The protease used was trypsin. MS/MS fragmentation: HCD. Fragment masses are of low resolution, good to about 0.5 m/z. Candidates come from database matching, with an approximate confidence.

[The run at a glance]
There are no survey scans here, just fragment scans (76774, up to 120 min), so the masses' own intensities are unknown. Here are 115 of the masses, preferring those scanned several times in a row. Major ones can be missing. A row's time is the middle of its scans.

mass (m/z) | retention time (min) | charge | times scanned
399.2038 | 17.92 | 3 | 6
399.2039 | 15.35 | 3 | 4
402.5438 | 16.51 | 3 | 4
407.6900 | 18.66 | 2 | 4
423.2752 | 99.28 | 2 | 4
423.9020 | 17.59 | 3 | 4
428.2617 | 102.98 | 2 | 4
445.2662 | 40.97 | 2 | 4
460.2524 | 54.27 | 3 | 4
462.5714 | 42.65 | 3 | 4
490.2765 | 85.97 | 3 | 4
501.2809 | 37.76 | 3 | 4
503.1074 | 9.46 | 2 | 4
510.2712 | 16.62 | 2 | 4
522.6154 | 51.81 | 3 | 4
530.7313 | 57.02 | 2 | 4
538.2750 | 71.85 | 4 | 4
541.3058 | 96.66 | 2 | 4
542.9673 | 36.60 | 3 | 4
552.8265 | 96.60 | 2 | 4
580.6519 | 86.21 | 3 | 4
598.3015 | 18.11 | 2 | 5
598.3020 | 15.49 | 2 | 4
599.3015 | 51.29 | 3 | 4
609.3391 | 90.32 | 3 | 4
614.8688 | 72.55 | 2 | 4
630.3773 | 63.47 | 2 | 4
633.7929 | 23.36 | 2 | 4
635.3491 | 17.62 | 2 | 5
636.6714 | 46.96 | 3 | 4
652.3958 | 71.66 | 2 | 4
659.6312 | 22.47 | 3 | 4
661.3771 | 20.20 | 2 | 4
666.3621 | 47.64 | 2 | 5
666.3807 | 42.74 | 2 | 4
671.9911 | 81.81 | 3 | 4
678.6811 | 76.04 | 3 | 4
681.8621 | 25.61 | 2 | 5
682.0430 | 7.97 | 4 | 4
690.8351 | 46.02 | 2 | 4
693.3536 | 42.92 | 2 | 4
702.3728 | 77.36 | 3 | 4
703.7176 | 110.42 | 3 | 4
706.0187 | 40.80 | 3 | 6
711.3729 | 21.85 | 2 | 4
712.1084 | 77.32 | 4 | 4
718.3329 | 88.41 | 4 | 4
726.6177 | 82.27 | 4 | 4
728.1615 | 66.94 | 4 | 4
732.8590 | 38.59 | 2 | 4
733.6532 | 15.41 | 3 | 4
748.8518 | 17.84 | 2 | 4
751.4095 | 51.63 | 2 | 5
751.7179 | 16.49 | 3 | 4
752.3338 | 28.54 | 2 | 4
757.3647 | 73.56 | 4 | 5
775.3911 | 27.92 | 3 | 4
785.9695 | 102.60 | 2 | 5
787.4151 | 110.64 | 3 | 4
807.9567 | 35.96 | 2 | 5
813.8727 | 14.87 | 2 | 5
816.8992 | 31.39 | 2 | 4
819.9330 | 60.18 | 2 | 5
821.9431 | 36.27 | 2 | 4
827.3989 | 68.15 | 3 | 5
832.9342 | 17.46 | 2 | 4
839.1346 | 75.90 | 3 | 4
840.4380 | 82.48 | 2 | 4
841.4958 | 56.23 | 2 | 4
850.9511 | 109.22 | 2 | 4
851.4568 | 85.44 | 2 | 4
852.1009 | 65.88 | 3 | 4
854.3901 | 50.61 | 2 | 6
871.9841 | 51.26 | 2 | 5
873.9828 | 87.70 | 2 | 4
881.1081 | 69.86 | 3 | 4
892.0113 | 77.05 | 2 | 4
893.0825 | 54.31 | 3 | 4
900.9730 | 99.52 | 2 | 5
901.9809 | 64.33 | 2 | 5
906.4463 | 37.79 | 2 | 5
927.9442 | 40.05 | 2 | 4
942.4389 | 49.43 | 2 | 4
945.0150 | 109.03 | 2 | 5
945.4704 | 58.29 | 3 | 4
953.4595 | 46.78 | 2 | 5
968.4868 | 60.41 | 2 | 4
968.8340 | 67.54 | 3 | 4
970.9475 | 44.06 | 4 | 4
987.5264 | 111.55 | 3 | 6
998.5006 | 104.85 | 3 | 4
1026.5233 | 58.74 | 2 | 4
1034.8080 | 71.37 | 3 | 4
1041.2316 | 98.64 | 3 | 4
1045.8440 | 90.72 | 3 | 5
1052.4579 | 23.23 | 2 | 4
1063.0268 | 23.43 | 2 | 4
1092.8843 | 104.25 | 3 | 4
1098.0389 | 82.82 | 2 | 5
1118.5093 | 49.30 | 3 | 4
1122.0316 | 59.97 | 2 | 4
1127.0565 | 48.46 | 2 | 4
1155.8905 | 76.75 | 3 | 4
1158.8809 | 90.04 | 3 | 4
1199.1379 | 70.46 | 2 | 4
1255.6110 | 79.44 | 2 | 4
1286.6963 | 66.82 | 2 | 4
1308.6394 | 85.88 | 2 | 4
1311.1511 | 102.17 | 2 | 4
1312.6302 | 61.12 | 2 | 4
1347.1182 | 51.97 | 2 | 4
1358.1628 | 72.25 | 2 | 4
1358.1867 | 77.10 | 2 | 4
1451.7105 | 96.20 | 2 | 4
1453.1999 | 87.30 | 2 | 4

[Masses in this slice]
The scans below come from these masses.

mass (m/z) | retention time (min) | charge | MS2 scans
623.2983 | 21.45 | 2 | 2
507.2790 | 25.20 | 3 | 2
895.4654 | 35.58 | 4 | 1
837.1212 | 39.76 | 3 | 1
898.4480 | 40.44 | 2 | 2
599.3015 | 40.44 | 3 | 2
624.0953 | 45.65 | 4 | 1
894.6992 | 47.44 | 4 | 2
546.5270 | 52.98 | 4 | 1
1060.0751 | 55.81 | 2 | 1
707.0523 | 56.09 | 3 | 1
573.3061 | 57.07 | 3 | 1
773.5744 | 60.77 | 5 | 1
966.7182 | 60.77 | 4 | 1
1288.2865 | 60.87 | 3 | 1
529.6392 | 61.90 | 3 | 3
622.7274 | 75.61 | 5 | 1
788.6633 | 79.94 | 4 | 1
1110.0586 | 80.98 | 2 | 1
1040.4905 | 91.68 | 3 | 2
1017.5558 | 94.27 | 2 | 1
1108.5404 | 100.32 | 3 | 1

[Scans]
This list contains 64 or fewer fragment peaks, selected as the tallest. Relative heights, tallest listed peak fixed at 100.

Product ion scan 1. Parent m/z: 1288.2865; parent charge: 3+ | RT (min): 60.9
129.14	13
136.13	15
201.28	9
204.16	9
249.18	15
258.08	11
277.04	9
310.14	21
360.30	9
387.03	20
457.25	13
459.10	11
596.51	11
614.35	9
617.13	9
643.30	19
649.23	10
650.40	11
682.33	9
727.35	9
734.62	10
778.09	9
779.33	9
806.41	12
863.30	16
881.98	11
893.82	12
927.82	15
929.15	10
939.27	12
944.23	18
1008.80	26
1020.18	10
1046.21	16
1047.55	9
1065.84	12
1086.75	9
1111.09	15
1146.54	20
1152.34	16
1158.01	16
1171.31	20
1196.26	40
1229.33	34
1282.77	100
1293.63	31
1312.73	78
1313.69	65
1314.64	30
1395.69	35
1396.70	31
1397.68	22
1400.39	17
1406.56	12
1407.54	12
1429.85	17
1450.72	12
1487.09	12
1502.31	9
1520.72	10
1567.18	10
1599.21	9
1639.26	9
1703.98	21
Likeliest peptide: YIDQEELNKTKPIWTRNPDDITQEEYGEFYK
Reliability: 99%
Alternative assignments: -
Fragment ions:
y2	310.14
y3	457.25
y5	643.30
y6	806.41
y10	1293.63
y11	1406.56
y23²⁺	1429.85
y24²⁺	1487.09
y28³⁺	1158.01
y29³⁺	1196.26
b2	277.04
b5	649.23
b16²⁺	1008.80
b17²⁺	1065.84
b20²⁺	1229.33
b23²⁺	1400.39
b25³⁺	1020.18
b27²⁺	1639.26
b28²⁺	1703.98
y1-H2O	129.14
a2	249.18
b6 or b13-H2O²⁺	778.09
immonium Y	136.13
y11 iso1	1407.54

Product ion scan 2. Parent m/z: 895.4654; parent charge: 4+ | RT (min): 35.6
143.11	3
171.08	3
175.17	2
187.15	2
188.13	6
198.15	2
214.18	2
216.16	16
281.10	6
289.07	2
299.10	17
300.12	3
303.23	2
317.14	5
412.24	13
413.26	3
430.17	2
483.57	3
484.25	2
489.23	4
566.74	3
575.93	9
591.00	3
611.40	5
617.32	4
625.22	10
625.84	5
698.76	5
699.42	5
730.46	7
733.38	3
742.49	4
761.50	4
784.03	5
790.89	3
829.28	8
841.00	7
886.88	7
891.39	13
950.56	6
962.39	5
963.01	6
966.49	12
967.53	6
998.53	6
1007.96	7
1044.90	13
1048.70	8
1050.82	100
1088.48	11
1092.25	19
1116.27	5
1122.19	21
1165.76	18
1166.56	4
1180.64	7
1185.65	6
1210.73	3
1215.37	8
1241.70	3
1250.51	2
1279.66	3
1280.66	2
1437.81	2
Likeliest peptide: NTTIPTK(+42.05)HSQVFSTAEDNQSAVTIHVLQGERK
Reliability: 80%
Alternative assignments: something unlisted (20%)
Fragment ions:
y2	303.23
y4	489.23
y5	617.32
y6	730.46
y7	829.28
y8	966.49
y10	1180.64
y10²⁺	591.00
y11	1279.66
y13	1437.81
y17²⁺	962.39
y19²⁺	1048.70
y20²⁺	1092.25
y21²⁺	1165.76
y22²⁺	1215.37
y28³⁺	1050.82
y29³⁺	1088.48
y30³⁺	1122.19
b2	216.16
b3	317.14
b4	430.17
b10²⁺	575.93
b11²⁺	625.22
b13²⁺	742.49
b23²⁺	1250.51
b2-H2O	198.15
b3-H2O	299.10
b4-H2O	412.24
a2	188.13
a3	289.07
y28-H2O³⁺ or y28-NH3³⁺	1044.90
y8 iso1	967.53
y11 iso1	1280.66

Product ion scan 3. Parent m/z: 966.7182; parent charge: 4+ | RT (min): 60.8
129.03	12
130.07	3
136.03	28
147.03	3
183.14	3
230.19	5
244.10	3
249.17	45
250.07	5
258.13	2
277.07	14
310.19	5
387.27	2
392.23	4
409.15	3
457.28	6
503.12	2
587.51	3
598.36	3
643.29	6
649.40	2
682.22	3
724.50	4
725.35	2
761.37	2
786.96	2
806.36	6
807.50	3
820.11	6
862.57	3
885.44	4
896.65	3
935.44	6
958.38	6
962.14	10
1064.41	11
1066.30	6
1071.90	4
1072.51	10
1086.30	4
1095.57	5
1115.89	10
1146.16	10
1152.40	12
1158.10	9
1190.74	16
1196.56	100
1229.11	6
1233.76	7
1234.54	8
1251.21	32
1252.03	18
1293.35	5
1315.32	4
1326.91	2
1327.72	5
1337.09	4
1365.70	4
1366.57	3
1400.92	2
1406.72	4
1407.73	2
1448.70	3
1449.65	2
Likeliest peptide: YIDQEELNKTKPIWTRNPDDITQEEYGEFYK via the M+1 peak
Reliability: 90%
Alternative assignments: -
Fragment ions:
y1	147.03
y2	310.19
y3	457.28
y5	643.29
y6	806.36
y7	935.44
y8	1064.41
y11	1406.72
y18²⁺	1146.16
y20²⁺	1251.21
y21²⁺	1315.32
y22²⁺	1365.70
y26³⁺	1072.51
y28³⁺	1158.10
y29³⁺	1196.56
b2	277.07
b3	392.23
b5	649.40
b10	1234.54
b13²⁺	786.96
b20²⁺	1229.11
y1-H2O	129.03
a2	249.17
precursor-H2O⁴⁺	962.14
immonium Y	136.03
y6 iso1	807.50
y11 iso1	1407.73

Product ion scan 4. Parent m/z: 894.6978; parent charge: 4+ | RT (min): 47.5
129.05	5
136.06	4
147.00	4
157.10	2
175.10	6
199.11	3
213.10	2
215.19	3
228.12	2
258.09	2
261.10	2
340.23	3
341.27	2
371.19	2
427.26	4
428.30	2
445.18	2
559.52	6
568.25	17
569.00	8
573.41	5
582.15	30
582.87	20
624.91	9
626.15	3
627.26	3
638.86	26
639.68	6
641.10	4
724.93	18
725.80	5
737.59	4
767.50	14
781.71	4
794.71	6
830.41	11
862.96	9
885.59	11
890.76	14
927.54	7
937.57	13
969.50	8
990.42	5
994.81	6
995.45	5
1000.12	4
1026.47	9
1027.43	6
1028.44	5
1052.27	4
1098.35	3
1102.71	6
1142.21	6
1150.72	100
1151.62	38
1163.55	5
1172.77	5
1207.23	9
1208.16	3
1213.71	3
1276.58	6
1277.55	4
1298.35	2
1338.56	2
Likeliest peptide: EQIRQAQDGHLPTLDLTASTGISDTSYSGSK(+42.01)TR
Reliability: 30%
Alternative assignments: something unlisted (70%)
Fragment ions:
y1	175.10
y8	927.54
y16²⁺	830.41
y18²⁺	937.57
y22²⁺	1150.72
y22³⁺	767.50
y23²⁺	1207.23
b3	371.19
b8	969.50
b9	1026.47
b10	1163.55
b10²⁺	582.15
b11	1276.58
b11²⁺	638.86
y1-H2O	157.10
immonium Y	136.06
b9 iso1	1027.43
b11 iso1	1277.55

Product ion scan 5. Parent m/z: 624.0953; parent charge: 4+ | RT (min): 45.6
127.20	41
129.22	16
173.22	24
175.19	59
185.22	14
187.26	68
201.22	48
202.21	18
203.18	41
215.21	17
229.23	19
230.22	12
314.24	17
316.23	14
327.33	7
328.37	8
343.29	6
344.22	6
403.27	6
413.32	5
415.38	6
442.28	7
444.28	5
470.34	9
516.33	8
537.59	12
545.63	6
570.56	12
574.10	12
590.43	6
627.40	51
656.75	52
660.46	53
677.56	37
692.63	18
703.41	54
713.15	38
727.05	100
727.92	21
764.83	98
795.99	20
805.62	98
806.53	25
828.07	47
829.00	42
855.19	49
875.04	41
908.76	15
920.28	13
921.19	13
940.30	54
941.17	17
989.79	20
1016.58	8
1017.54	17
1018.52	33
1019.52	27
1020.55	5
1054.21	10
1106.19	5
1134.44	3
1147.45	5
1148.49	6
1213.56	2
Likeliest peptide: AMLAEVGLVGKAPGRYNLHLGGNR
Reliability: 99%
Alternative assignments: -
Fragment ions:
y1	175.19
y4	403.27
y6²⁺	327.33
y12²⁺	677.56
y13²⁺	713.15
y15²⁺	805.62
y15³⁺	537.59
y16²⁺	855.19
y18²⁺	940.30
y18³⁺	627.40
y20²⁺	1054.21
y20³⁺	703.41
y21³⁺	727.05
y22³⁺	764.83
b2	203.18
b3	316.23
b2-H2O or b4-H2O²⁺	185.22
y16³⁺ or b12²⁺	570.56
y19³⁺ or b19³⁺	660.46
y19²⁺ or b19²⁺	989.79

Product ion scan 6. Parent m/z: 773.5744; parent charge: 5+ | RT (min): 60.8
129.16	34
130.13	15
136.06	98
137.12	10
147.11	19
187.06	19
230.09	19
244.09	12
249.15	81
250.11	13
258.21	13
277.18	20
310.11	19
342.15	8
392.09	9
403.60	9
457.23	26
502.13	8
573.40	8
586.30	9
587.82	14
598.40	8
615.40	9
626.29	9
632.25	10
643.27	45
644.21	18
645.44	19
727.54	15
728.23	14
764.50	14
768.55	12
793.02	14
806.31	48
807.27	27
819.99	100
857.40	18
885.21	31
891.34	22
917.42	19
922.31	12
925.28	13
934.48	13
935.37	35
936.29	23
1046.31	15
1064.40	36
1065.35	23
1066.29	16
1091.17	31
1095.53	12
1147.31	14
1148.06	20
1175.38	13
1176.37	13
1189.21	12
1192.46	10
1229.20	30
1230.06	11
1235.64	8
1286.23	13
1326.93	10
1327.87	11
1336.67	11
Likeliest peptide: YIDQEELNKTKPIWTRNPDDITQEEYGEFYK via the M+1 peak
Reliability: 30%
Alternative assignments: YIDQEELN(+0.98)KTKPIWTRNPDDITQEEYGEFYK (25%); YIDQEELNKTKPIWTRN(+0.98)PDDITQEEYGEFYK (20%); something unlisted (25%)
Fragment ions (best match):
y1	147.11
y2	310.11
y3	457.23
y4	586.30
y5	643.27
y6	806.31
y6²⁺	403.60
y7	935.37
y8	1064.40
y9	1192.46
y18³⁺	764.50
b2	277.18
b3	392.09
b7	891.34
b20²⁺	1229.20
b20³⁺	819.99
b22²⁺	1336.67
y1-H2O	129.16
y5-NH3	626.29
b5-NH3	632.25
a2	249.15
immonium Y	136.06
y5 iso1	644.21
y6 iso1	807.27
y7 iso1	936.29
y8 iso1	1065.35

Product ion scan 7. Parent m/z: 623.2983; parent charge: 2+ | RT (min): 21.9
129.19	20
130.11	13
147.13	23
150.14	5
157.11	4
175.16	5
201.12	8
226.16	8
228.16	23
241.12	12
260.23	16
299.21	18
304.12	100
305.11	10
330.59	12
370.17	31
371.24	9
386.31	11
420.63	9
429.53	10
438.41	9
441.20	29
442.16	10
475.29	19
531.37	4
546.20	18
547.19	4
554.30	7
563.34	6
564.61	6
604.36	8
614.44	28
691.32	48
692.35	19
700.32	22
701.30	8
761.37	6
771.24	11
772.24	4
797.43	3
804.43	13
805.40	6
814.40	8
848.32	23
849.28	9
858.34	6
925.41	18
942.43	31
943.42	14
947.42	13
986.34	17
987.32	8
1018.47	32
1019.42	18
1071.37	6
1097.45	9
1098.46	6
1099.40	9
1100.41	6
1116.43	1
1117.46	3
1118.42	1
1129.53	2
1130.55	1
Likeliest peptide: (+43.01)-MEQNPQSQLK
Reliability: 85%
Alternative assignments: something unlisted (15%)
Fragment ions:
y1	147.13
y2	260.23
y4	475.29
y6	700.32
y7	814.40
y8	942.43
b1	175.16
b2	304.12
b4	546.20
b6	771.24
b7	858.34
b8	986.34
b9	1099.40
y1-H2O	129.19
y3-H2O	370.17
y7-NH3	797.43
precursor-H2O²⁺	614.44
b4 iso1	547.19
y6 iso1	701.30
b6 iso1	772.24
y8 iso1	943.42
b8 iso1	987.32
b9 iso1	1100.41

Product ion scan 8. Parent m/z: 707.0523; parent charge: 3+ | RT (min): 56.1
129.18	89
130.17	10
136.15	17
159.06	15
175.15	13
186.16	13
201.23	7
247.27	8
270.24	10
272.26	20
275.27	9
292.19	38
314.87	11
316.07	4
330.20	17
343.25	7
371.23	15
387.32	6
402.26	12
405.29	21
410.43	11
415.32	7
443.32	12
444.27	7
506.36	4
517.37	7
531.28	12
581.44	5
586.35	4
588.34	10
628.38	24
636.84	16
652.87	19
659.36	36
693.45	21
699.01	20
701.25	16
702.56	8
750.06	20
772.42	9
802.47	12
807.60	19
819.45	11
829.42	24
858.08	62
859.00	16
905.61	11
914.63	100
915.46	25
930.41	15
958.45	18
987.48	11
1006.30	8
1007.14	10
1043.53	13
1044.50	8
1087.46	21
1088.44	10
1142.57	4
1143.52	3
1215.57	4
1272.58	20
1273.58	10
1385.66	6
Likeliest peptide: YKITDIIGKEEGLGAENLR
Reliability: 99%
Alternative assignments: -
Fragment ions:
y1	175.15
y3	402.26
y4	531.28
y6	659.36
y6²⁺	330.20
y7	772.42
y8	829.42
y9	958.45
y10	1087.46
y11	1215.57
y12	1272.58
y13	1385.66
y13²⁺	693.45
y14²⁺	750.06
y15²⁺	807.60
y16²⁺	858.08
y17²⁺	914.63
y18³⁺	652.87
b2	292.19
b3	405.29
b4	506.36
b10²⁺	581.44
y2-H2O	270.24
y17-H2O²⁺	905.61
a7	819.45
y12²⁺ or b11-H2O²⁺	636.84
precursor-H2O³⁺	701.25
y10 iso1	1088.44
y12 iso1	1273.58

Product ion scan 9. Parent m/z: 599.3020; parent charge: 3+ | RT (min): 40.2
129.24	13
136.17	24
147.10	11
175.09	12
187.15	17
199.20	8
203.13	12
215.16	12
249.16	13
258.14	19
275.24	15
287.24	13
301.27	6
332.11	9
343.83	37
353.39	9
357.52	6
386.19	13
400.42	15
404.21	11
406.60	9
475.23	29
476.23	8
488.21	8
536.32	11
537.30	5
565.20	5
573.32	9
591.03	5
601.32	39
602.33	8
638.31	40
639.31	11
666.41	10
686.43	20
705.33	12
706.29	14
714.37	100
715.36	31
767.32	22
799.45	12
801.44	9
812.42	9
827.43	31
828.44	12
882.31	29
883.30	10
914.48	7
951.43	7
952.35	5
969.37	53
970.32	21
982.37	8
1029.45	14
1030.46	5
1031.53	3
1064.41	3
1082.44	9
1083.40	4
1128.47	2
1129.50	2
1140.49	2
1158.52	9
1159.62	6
Likeliest peptide: AMRELLLSDEYAEQK
Reliability: 99%
Alternative assignments: -
Fragment ions:
y1	147.10
y2	275.24
y3	404.21
y4	475.23
y5	638.31
y6	767.32
y7	882.31
y8	969.37
y9	1082.44
b2	203.13
b4	488.21
b5	601.32
b5²⁺	301.27
b6	714.37
b7	827.43
b8	914.48
b9	1029.45
b10	1158.52
y2-NH3	258.14
y3-H2O	386.19
y8-H2O	951.43
y9-H2O	1064.41
b10-H2O	1140.49
a2	175.09
a5	573.32
immonium Y	136.17
y4 iso1	476.23
b5 iso1	602.33
y5 iso1	639.31
b6 iso1	715.36
b7 iso1	828.44
y7 iso1	883.30
y8 iso1	970.32
b9 iso1	1030.46
y9 iso1	1083.40
b10 iso1	1159.62

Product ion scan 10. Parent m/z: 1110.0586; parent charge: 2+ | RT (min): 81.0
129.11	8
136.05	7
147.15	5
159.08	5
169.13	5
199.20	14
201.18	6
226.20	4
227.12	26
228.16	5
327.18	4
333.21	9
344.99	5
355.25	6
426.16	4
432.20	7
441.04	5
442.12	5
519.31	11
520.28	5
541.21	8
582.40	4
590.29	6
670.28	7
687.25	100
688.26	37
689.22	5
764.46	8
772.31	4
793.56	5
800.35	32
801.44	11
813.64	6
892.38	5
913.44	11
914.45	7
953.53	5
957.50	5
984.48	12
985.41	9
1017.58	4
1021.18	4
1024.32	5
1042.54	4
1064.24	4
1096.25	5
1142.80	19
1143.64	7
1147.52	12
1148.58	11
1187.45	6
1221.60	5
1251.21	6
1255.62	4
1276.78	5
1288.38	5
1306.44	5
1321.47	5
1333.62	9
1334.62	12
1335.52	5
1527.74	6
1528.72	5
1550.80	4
Likeliest peptide: LLVDNN(+0.98)SEGEYAIIPASVADK
Reliability: 50%
Alternative assignments: LLVDN(+0.98)NSEGEYAIIPASVADK (30%); something unlisted (20%)
Same sequence; the site is what is uncertain.
Fragment ions (best match):
y1	147.15
y3	333.21
y4	432.20
y5	519.31
y6	590.29
y7	687.25
y8	800.35
y9	913.44
y10	984.48
y11	1147.52
y13	1333.62
b2	227.12
b12	1306.44
y1-H2O	129.11
a2	199.20
immonium Y	136.05
y5 iso1	520.28
y7 iso1	688.26
y8 iso1	801.44
y9 iso1	914.45
y10 iso1	985.41
y11 iso1	1148.58

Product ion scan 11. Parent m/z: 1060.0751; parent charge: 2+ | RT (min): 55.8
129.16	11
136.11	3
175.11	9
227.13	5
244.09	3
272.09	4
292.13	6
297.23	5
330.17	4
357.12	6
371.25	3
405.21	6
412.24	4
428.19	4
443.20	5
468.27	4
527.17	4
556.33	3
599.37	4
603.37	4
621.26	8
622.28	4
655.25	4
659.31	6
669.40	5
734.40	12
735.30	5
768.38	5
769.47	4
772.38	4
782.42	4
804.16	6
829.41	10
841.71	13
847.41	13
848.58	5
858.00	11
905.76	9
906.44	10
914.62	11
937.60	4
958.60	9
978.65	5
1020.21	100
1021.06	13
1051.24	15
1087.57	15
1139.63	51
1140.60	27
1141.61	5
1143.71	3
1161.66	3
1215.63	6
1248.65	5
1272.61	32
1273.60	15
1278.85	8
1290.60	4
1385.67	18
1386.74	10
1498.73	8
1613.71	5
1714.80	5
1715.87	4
The same neutral mass as scan 8, at another charge and at about the same time. The peaks in common include scan 8's y7, y9, y10, y11, y12, y13, y16²⁺ and y17²⁺.
Likeliest peptide: YKITDIIGKEEGLGAENLR
Reliability: 99%
Alternative assignments: -
Fragment ions:
y1	175.11
y6	659.31
y7	772.38
y9	958.60
y10	1087.57
y11	1215.63
y12	1272.61
y13	1385.67
y14	1498.73
y15	1613.71
y16	1714.80
y16²⁺	858.00
y17²⁺	914.62
y18²⁺	978.65
b2	292.13
b3	405.21
b5	621.26
b6	734.40
b7	847.41
b10	1161.66
b11	1290.60
y11-H2O²⁺	599.37
b5-H2O	603.37
b10-H2O	1143.71
y8 or b7-H2O	829.41
precursor-H2O²⁺	1051.24
b5 iso1	622.28
b6 iso1	735.30
b7 iso1	848.58
y13 iso1	1386.74
y16 iso1	1715.87

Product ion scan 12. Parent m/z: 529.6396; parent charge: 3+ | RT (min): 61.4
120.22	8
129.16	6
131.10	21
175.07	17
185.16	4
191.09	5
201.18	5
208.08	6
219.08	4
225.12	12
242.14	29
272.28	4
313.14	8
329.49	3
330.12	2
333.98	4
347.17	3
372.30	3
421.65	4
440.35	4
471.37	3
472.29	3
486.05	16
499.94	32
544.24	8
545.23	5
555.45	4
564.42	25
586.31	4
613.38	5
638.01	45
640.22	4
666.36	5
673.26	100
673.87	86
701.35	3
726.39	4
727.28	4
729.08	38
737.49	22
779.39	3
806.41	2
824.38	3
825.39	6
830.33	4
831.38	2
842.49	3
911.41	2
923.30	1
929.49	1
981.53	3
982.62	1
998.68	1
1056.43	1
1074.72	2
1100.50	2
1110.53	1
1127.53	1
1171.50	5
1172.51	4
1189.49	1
Likeliest peptide: IAM(+15.99)QRLLGLDVVSR
Reliability: 75%
Alternative assignments: something unlisted (25%)
Fragment ions:
y1	175.07
y13²⁺	737.49
b2	185.16
b7	842.49
y13-H2O³⁺ or y9²⁺	486.05
b10²⁺ or y10²⁺	564.42

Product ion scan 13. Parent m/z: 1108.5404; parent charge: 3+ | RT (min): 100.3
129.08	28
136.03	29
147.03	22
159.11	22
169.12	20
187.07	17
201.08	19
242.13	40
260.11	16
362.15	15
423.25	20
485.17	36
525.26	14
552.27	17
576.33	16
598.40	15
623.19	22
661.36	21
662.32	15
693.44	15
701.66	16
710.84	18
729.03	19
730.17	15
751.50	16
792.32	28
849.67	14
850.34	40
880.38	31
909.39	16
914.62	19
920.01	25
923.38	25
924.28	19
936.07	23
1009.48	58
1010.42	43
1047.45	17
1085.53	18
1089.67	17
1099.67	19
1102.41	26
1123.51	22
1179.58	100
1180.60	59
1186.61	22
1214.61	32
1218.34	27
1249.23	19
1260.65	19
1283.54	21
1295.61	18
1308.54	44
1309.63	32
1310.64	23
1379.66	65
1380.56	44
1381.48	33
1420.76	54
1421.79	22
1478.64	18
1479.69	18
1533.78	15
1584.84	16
Likeliest peptide: LQQDPPRNVEGSVYDFVAEGIEEQAEYLK
Reliability: 99%
Alternative assignments: -
Fragment ions:
y1	147.03
y2	260.11
y3	423.25
y4	552.27
y5	623.19
y6	751.50
y7	880.38
y8	1009.48
y10	1179.58
y11	1308.54
y12	1379.66
y13	1478.64
b2	242.13
b4	485.17
b9²⁺	525.26
b13²⁺	710.84
b14²⁺	792.32
b15²⁺	850.34
b16²⁺	923.38
y1-H2O	129.08
b16-H2O²⁺	914.62
b6-H2O or b12²⁺	661.36
immonium Y	136.03
y8 iso1	1010.42
y10 iso1	1180.60
y11 iso1	1309.63
y12 iso1	1380.56
y13 iso1	1479.69

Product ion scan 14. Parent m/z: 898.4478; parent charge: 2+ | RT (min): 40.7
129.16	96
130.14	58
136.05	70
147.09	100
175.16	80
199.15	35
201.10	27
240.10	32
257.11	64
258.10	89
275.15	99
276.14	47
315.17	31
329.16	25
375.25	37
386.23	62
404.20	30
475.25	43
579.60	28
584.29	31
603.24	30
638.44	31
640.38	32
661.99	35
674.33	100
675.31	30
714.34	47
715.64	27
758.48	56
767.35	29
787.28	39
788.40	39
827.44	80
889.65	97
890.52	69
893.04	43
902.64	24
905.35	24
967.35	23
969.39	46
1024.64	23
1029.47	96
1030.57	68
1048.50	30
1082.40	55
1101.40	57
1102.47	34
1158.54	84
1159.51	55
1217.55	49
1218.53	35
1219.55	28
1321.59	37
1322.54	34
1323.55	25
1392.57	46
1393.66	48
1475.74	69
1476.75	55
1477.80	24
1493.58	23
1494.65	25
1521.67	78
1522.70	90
The same neutral mass as scan 9, in a different charge state. The peaks in common include that scan's b10, y1, y2, y3, y4, y6, y8 and y9.
Likeliest peptide: AMRELLLSDEYAEQK
Reliability: 99%
Alternative assignments: -
Fragment ions:
y1	147.09
y2	275.15
y3	404.20
y4	475.25
y6	767.35
y8	969.39
y9	1082.40
b6	714.34
b7	827.44
b9	1029.47
b10	1158.54
b11	1321.59
b12	1392.57
b13	1521.67
y2-H2O	257.11
b5-NH3	584.29
a2	175.16
precursor-H2O²⁺	889.65
immonium Y	136.05
b9 iso1	1030.57
b10 iso1	1159.51
b11 iso1	1322.54
b12 iso1	1393.66
b13 iso1	1522.70

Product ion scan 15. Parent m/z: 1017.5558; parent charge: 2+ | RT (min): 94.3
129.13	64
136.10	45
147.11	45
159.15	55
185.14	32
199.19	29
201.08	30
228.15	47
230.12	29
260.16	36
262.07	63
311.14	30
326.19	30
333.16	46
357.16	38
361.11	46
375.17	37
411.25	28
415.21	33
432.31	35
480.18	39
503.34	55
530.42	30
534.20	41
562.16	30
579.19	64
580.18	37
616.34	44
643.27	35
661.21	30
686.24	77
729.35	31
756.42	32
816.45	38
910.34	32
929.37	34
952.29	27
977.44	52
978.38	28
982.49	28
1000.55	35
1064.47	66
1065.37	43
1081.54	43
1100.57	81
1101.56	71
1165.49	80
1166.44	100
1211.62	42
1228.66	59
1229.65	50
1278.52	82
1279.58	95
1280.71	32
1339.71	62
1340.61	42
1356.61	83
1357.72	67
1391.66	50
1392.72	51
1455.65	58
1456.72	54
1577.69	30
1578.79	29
Likeliest peptide: VAFNFVQQGNLSLLQDIK
Reliability: 99%
Alternative assignments: -
Fragment ions:
y1	147.11
y2	260.16
y3	375.17
y4	503.34
y5	616.34
y6	729.35
y7	816.45
y8	929.37
y10	1100.57
y11	1228.66
y12	1356.61
y13	1455.65
b4	432.31
b5	579.19
b4-NH3	415.21
b5-NH3	562.16
b6-NH3	661.21
y10 iso1	1101.56
y11 iso1	1229.65
y12 iso1	1357.72
y13 iso1	1456.72

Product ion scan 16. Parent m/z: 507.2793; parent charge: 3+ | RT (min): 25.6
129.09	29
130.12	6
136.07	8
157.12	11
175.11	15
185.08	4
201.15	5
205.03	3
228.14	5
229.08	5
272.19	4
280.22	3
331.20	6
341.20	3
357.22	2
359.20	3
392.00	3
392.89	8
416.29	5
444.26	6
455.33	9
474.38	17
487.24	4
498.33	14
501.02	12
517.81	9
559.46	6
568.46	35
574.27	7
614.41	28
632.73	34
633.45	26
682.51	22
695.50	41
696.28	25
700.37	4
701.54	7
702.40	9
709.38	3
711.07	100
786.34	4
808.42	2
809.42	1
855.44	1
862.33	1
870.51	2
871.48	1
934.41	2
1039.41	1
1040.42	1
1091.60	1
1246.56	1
Likeliest peptide: VGVETFKAEVERR
Reliability: 99%
Alternative assignments: -
Fragment ions:
y1	175.11
y2	331.20
y4²⁺	280.22
y7²⁺	444.26
y8²⁺	517.81
y9²⁺	568.46
y10²⁺	632.73
y11²⁺	682.51
y11³⁺	455.33
y12²⁺	711.07
y12³⁺	474.38
b2	157.12
a2	129.09
a3	228.14
a4	357.22

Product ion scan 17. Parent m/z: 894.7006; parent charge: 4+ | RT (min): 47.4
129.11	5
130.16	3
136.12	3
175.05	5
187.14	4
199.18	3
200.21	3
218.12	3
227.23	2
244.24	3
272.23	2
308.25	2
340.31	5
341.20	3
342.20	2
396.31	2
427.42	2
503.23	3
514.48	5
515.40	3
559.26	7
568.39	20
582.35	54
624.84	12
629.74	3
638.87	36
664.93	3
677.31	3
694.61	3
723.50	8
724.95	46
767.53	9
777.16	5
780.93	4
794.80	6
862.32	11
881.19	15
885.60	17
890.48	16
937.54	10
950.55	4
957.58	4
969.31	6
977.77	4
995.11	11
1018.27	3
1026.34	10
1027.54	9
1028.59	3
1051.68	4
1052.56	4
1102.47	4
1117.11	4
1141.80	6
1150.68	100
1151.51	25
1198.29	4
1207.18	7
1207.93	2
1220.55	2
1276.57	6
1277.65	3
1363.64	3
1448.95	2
Likeliest peptide: EQIRQAQDGHLPTLDLTASTGISDTSYSGSK(+42.05)TR
Reliability: 35%
Alternative assignments: something unlisted (65%)
Fragment ions:
y1	175.05
y6	677.31
y17²⁺	881.19
y18²⁺	937.54
y19²⁺	995.11
y20²⁺	1051.68
y22²⁺	1150.68
y22³⁺	767.53
y23²⁺	1207.18
b8	969.31
b9	1026.34
b10²⁺	582.35
b11	1276.57
b11²⁺	638.87
b21²⁺	1117.11
precursor-H2O⁴⁺	890.48
immonium Y	136.12
b11 iso1	1277.65

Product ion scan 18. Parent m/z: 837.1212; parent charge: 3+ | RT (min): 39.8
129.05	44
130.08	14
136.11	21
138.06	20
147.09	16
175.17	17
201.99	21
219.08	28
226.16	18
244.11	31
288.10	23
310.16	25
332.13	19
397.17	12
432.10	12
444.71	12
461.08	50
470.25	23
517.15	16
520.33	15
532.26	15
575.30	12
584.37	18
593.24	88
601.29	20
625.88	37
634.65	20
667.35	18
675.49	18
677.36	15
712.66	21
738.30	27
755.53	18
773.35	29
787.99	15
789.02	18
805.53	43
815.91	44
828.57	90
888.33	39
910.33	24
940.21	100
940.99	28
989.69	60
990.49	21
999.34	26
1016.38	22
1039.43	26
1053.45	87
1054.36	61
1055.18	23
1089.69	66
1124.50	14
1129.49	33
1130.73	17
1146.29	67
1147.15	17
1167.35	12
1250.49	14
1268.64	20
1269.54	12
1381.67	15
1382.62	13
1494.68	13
Compared with scan 5, the neutral mass is about 15.99 Da heavier. The peaks in common include scan 5's y1, y12²⁺, y15²⁺ and y18²⁺. Shifted by that mass: that scan's b2 to 219.08, b3 to 332.13.
Likeliest peptide: AM(+15.99)LAEVGLVGKAPGRYNLHLGGNR
Reliability: 90%
Alternative assignments: -
Fragment ions:
y1	175.17
y12²⁺	677.36
y15²⁺	805.53
y18²⁺	940.21
y19²⁺	989.69
y21²⁺	1089.69
y22²⁺	1146.29
b2	219.08
b3	332.13
b5	532.26
b16²⁺	815.91
immonium Y	136.11

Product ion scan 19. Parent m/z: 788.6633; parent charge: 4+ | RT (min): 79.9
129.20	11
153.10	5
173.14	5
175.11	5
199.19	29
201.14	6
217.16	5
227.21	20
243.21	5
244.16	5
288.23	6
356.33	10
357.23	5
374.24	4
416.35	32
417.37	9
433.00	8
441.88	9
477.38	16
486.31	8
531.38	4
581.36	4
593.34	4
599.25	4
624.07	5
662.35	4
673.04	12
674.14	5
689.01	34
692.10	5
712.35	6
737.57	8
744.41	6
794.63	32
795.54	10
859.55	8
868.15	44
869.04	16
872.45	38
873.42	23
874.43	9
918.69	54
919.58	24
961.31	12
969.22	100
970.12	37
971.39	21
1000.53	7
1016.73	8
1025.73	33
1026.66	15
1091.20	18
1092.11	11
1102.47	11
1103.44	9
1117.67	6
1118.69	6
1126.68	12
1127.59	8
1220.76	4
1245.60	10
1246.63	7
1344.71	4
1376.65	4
Likeliest peptide: LLEAK(+43.01)NSTAMLTTFNEVNMKPIMDLRK
Reliability: 85%
Alternative assignments: something unlisted (15%)
Fragment ions:
y3	416.35
y4	531.38
y5	662.35
y7	872.45
y8	1000.53
y11	1344.71
y11²⁺	673.04
y12²⁺	737.57
y13²⁺	794.63
y14²⁺	868.15
y15²⁺	918.69
y16²⁺	969.22
y17²⁺	1025.73
y18²⁺	1091.20
y19²⁺	1126.68
y21²⁺	1220.76
b2	227.21
b3	356.33
b6	712.35
b9	971.39
b9²⁺	486.31
b10	1102.47
y1-H2O	129.20
y17-H2O²⁺	1016.73
y19-H2O²⁺	1117.67
b5-NH3	581.36
b8-H2O²⁺	441.88
a2	199.19
y10 or b22²⁺	1245.60
y3 iso1	417.37
y7 iso1	873.42
b10 iso1	1103.44

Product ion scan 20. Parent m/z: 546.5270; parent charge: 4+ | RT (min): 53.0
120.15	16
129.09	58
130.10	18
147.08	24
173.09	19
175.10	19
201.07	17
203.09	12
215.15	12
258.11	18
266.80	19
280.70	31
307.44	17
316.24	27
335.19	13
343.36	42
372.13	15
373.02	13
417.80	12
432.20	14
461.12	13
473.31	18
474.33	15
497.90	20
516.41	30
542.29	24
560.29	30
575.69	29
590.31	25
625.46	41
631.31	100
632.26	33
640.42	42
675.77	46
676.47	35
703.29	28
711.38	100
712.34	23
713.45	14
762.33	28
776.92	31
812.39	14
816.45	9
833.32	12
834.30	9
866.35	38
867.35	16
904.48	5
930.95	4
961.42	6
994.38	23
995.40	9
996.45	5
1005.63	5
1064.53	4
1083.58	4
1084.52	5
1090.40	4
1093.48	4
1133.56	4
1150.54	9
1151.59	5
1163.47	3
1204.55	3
Likeliest peptide: QRFQAMAAEGVKYLEENAK
Reliability: 98%
Alternative assignments: -
Fragment ions:
y1	147.08
y4	461.12
y5	590.31
y6	703.29
y7	866.35
y8	994.38
y8²⁺	497.90
y9	1093.48
y10	1150.54
y10²⁺	575.69
y11²⁺	640.42
y12²⁺	675.77
y13²⁺	711.38
y14²⁺	776.92
y15²⁺	812.39
b3	432.20
b4	560.29
b4²⁺	280.70
b5	631.31
b5²⁺	316.24
b6	762.33
b7	833.32
b8	904.48
b10	1090.40
y1-H2O	129.09
y2-NH3	201.07
y10-NH3	1133.56
immonium F	120.15
b5 iso1	632.26
y7 iso1	867.35
y8 iso1	995.40
y10 iso1	1151.59

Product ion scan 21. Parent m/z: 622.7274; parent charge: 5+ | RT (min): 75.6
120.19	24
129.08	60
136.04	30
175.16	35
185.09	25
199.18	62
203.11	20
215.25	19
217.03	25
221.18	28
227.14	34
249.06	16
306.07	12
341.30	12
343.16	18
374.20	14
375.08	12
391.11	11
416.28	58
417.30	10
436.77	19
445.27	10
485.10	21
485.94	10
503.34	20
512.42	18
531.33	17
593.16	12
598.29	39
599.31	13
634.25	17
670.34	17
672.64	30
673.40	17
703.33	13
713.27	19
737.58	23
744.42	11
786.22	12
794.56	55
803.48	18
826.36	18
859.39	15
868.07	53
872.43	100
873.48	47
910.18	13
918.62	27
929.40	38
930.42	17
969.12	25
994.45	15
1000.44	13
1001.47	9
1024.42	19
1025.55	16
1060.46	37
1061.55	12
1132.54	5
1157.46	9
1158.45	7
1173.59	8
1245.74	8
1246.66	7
Compared with scan 19, the neutral mass is about 42.02 Da lighter. The peaks in common include scan 19's y4, y7, y8, y12²⁺, y13²⁺, y14²⁺, y15²⁺ and y16²⁺. Moved by the same mass: scan 19's b6 to 670.34, b9 to 929.40, b10 to 1060.46.
Likeliest peptide: LLEAKN(+0.98)STAMLTTFNEVNMKPIMDLRK
Reliability: 95%
Alternative assignments: -
Fragment ions:
y3	416.28
y4	531.33
y7	872.43
y7²⁺	436.77
y8	1000.44
y10	1245.74
y12²⁺	737.58
y13²⁺	794.56
y14²⁺	868.07
y15²⁺	918.62
y16²⁺	969.12
b2	227.14
b6	670.34
b9	929.40
b10	1060.46
b11	1173.59
y1-H2O	129.08
a2	199.18
y3 iso1	417.30
y7 iso1	873.48
b9 iso1	930.42
y8 iso1	1001.47
b10 iso1	1061.55

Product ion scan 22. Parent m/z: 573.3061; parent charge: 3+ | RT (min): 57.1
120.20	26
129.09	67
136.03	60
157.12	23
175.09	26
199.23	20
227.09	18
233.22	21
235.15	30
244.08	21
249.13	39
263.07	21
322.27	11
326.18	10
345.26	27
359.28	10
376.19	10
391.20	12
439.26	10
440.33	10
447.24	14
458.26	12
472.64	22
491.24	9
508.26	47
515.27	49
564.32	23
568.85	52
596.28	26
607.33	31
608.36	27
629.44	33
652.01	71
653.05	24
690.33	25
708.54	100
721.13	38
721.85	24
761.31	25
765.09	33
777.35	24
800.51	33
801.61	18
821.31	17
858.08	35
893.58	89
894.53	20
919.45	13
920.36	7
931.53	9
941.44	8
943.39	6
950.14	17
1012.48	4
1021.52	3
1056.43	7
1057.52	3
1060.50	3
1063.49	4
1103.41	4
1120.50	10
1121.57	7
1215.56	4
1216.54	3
Likeliest peptide: LYAIHGTNAN(+0.98)FGIGLR
Reliability: 95%
Alternative assignments: -
Fragment ions:
y1	175.09
y3	345.26
y4	458.26
y5	515.27
y7	777.35
y10	1063.49
y11	1120.50
y12²⁺	629.44
y14²⁺	721.13
b9	941.44
b10	1056.43
y1-H2O	157.12
y4-H2O	440.33
y11-NH3	1103.41
a2	249.13
immonium F	120.20
immonium Y	136.03
b10 iso1	1057.52
y11 iso1	1121.57

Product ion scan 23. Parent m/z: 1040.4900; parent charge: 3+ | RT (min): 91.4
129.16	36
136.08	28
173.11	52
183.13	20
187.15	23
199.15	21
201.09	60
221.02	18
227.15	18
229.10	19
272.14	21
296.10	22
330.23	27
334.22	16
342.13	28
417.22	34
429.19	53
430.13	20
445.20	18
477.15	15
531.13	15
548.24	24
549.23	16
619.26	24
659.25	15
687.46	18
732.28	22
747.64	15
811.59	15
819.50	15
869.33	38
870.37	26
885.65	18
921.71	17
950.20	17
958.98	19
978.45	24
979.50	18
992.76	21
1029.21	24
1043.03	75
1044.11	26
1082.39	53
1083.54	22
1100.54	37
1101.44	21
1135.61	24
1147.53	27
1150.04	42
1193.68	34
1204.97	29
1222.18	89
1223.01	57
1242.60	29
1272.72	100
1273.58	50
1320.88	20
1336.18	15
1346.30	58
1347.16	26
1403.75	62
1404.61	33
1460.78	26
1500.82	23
Likeliest peptide: VTIDFTGSVDGEEFEGGKASDFVLAMGQGR
Reliability: 99%
Alternative assignments: -
Fragment ions:
y4	417.22
y5	548.24
y6	619.26
y7	732.28
y9	978.45
y15²⁺	747.64
y17²⁺	885.65
y18²⁺	950.20
y20²⁺	1043.03
y21²⁺	1100.54
y22²⁺	1150.04
y23²⁺	1193.68
y24²⁺	1222.18
y25²⁺	1272.72
y26²⁺	1346.30
y27²⁺	1403.75
b2	201.09
b4	429.19
y3-H2O	342.13
y5-NH3	531.13
b2-H2O	183.13
b3-H2O	296.10
b6-H2O	659.25
a2	173.11
b4 iso1	430.13
y9 iso1	979.50

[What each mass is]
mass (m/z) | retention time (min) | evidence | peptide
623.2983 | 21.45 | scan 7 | (+43.01)-MEQNPQSQLK
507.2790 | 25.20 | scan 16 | VGVETFKAEVERR
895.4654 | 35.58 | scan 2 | NTTIPTK(+42.05)HSQVFSTAEDNQSAVTIHVLQGERK (uncertain)
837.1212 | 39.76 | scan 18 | AM(+15.99)LAEVGLVGKAPGRYNLHLGGNR
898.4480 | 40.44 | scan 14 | AMRELLLSDEYAEQK
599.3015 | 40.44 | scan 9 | AMRELLLSDEYAEQK
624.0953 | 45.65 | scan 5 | AMLAEVGLVGKAPGRYNLHLGGNR
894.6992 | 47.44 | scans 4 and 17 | EQIRQAQDGHLPTLDLTASTGISDTSYSGSK(+42.05)TR (only a guess)
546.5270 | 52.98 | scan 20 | QRFQAMAAEGVKYLEENAK
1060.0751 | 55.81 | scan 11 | YKITDIIGKEEGLGAENLR
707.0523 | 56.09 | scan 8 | YKITDIIGKEEGLGAENLR
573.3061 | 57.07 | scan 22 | LYAIHGTNAN(+0.98)FGIGLR
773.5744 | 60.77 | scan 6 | YIDQEELNKTKPIWTRNPDDITQEEYGEFYK via the M+1 peak (only a guess)
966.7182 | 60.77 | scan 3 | YIDQEELNKTKPIWTRNPDDITQEEYGEFYK via the M+1 peak
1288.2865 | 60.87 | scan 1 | YIDQEELNKTKPIWTRNPDDITQEEYGEFYK
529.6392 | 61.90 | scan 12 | IAM(+15.99)QRLLGLDVVSR (uncertain)
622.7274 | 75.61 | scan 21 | LLEAKN(+0.98)STAMLTTFNEVNMKPIMDLRK
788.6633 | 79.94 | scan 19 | LLEAK(+43.01)NSTAMLTTFNEVNMKPIMDLRK
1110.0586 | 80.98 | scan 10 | LLVDNN(+0.98)SEGEYAIIPASVADK (site uncertain)
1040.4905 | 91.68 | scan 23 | VTIDFTGSVDGEEFEGGKASDFVLAMGQGR
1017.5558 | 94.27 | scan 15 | VAFNFVQQGNLSLLQDIK
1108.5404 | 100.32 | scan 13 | LQQDPPRNVEGSVYDFVAEGIEEQAEYLK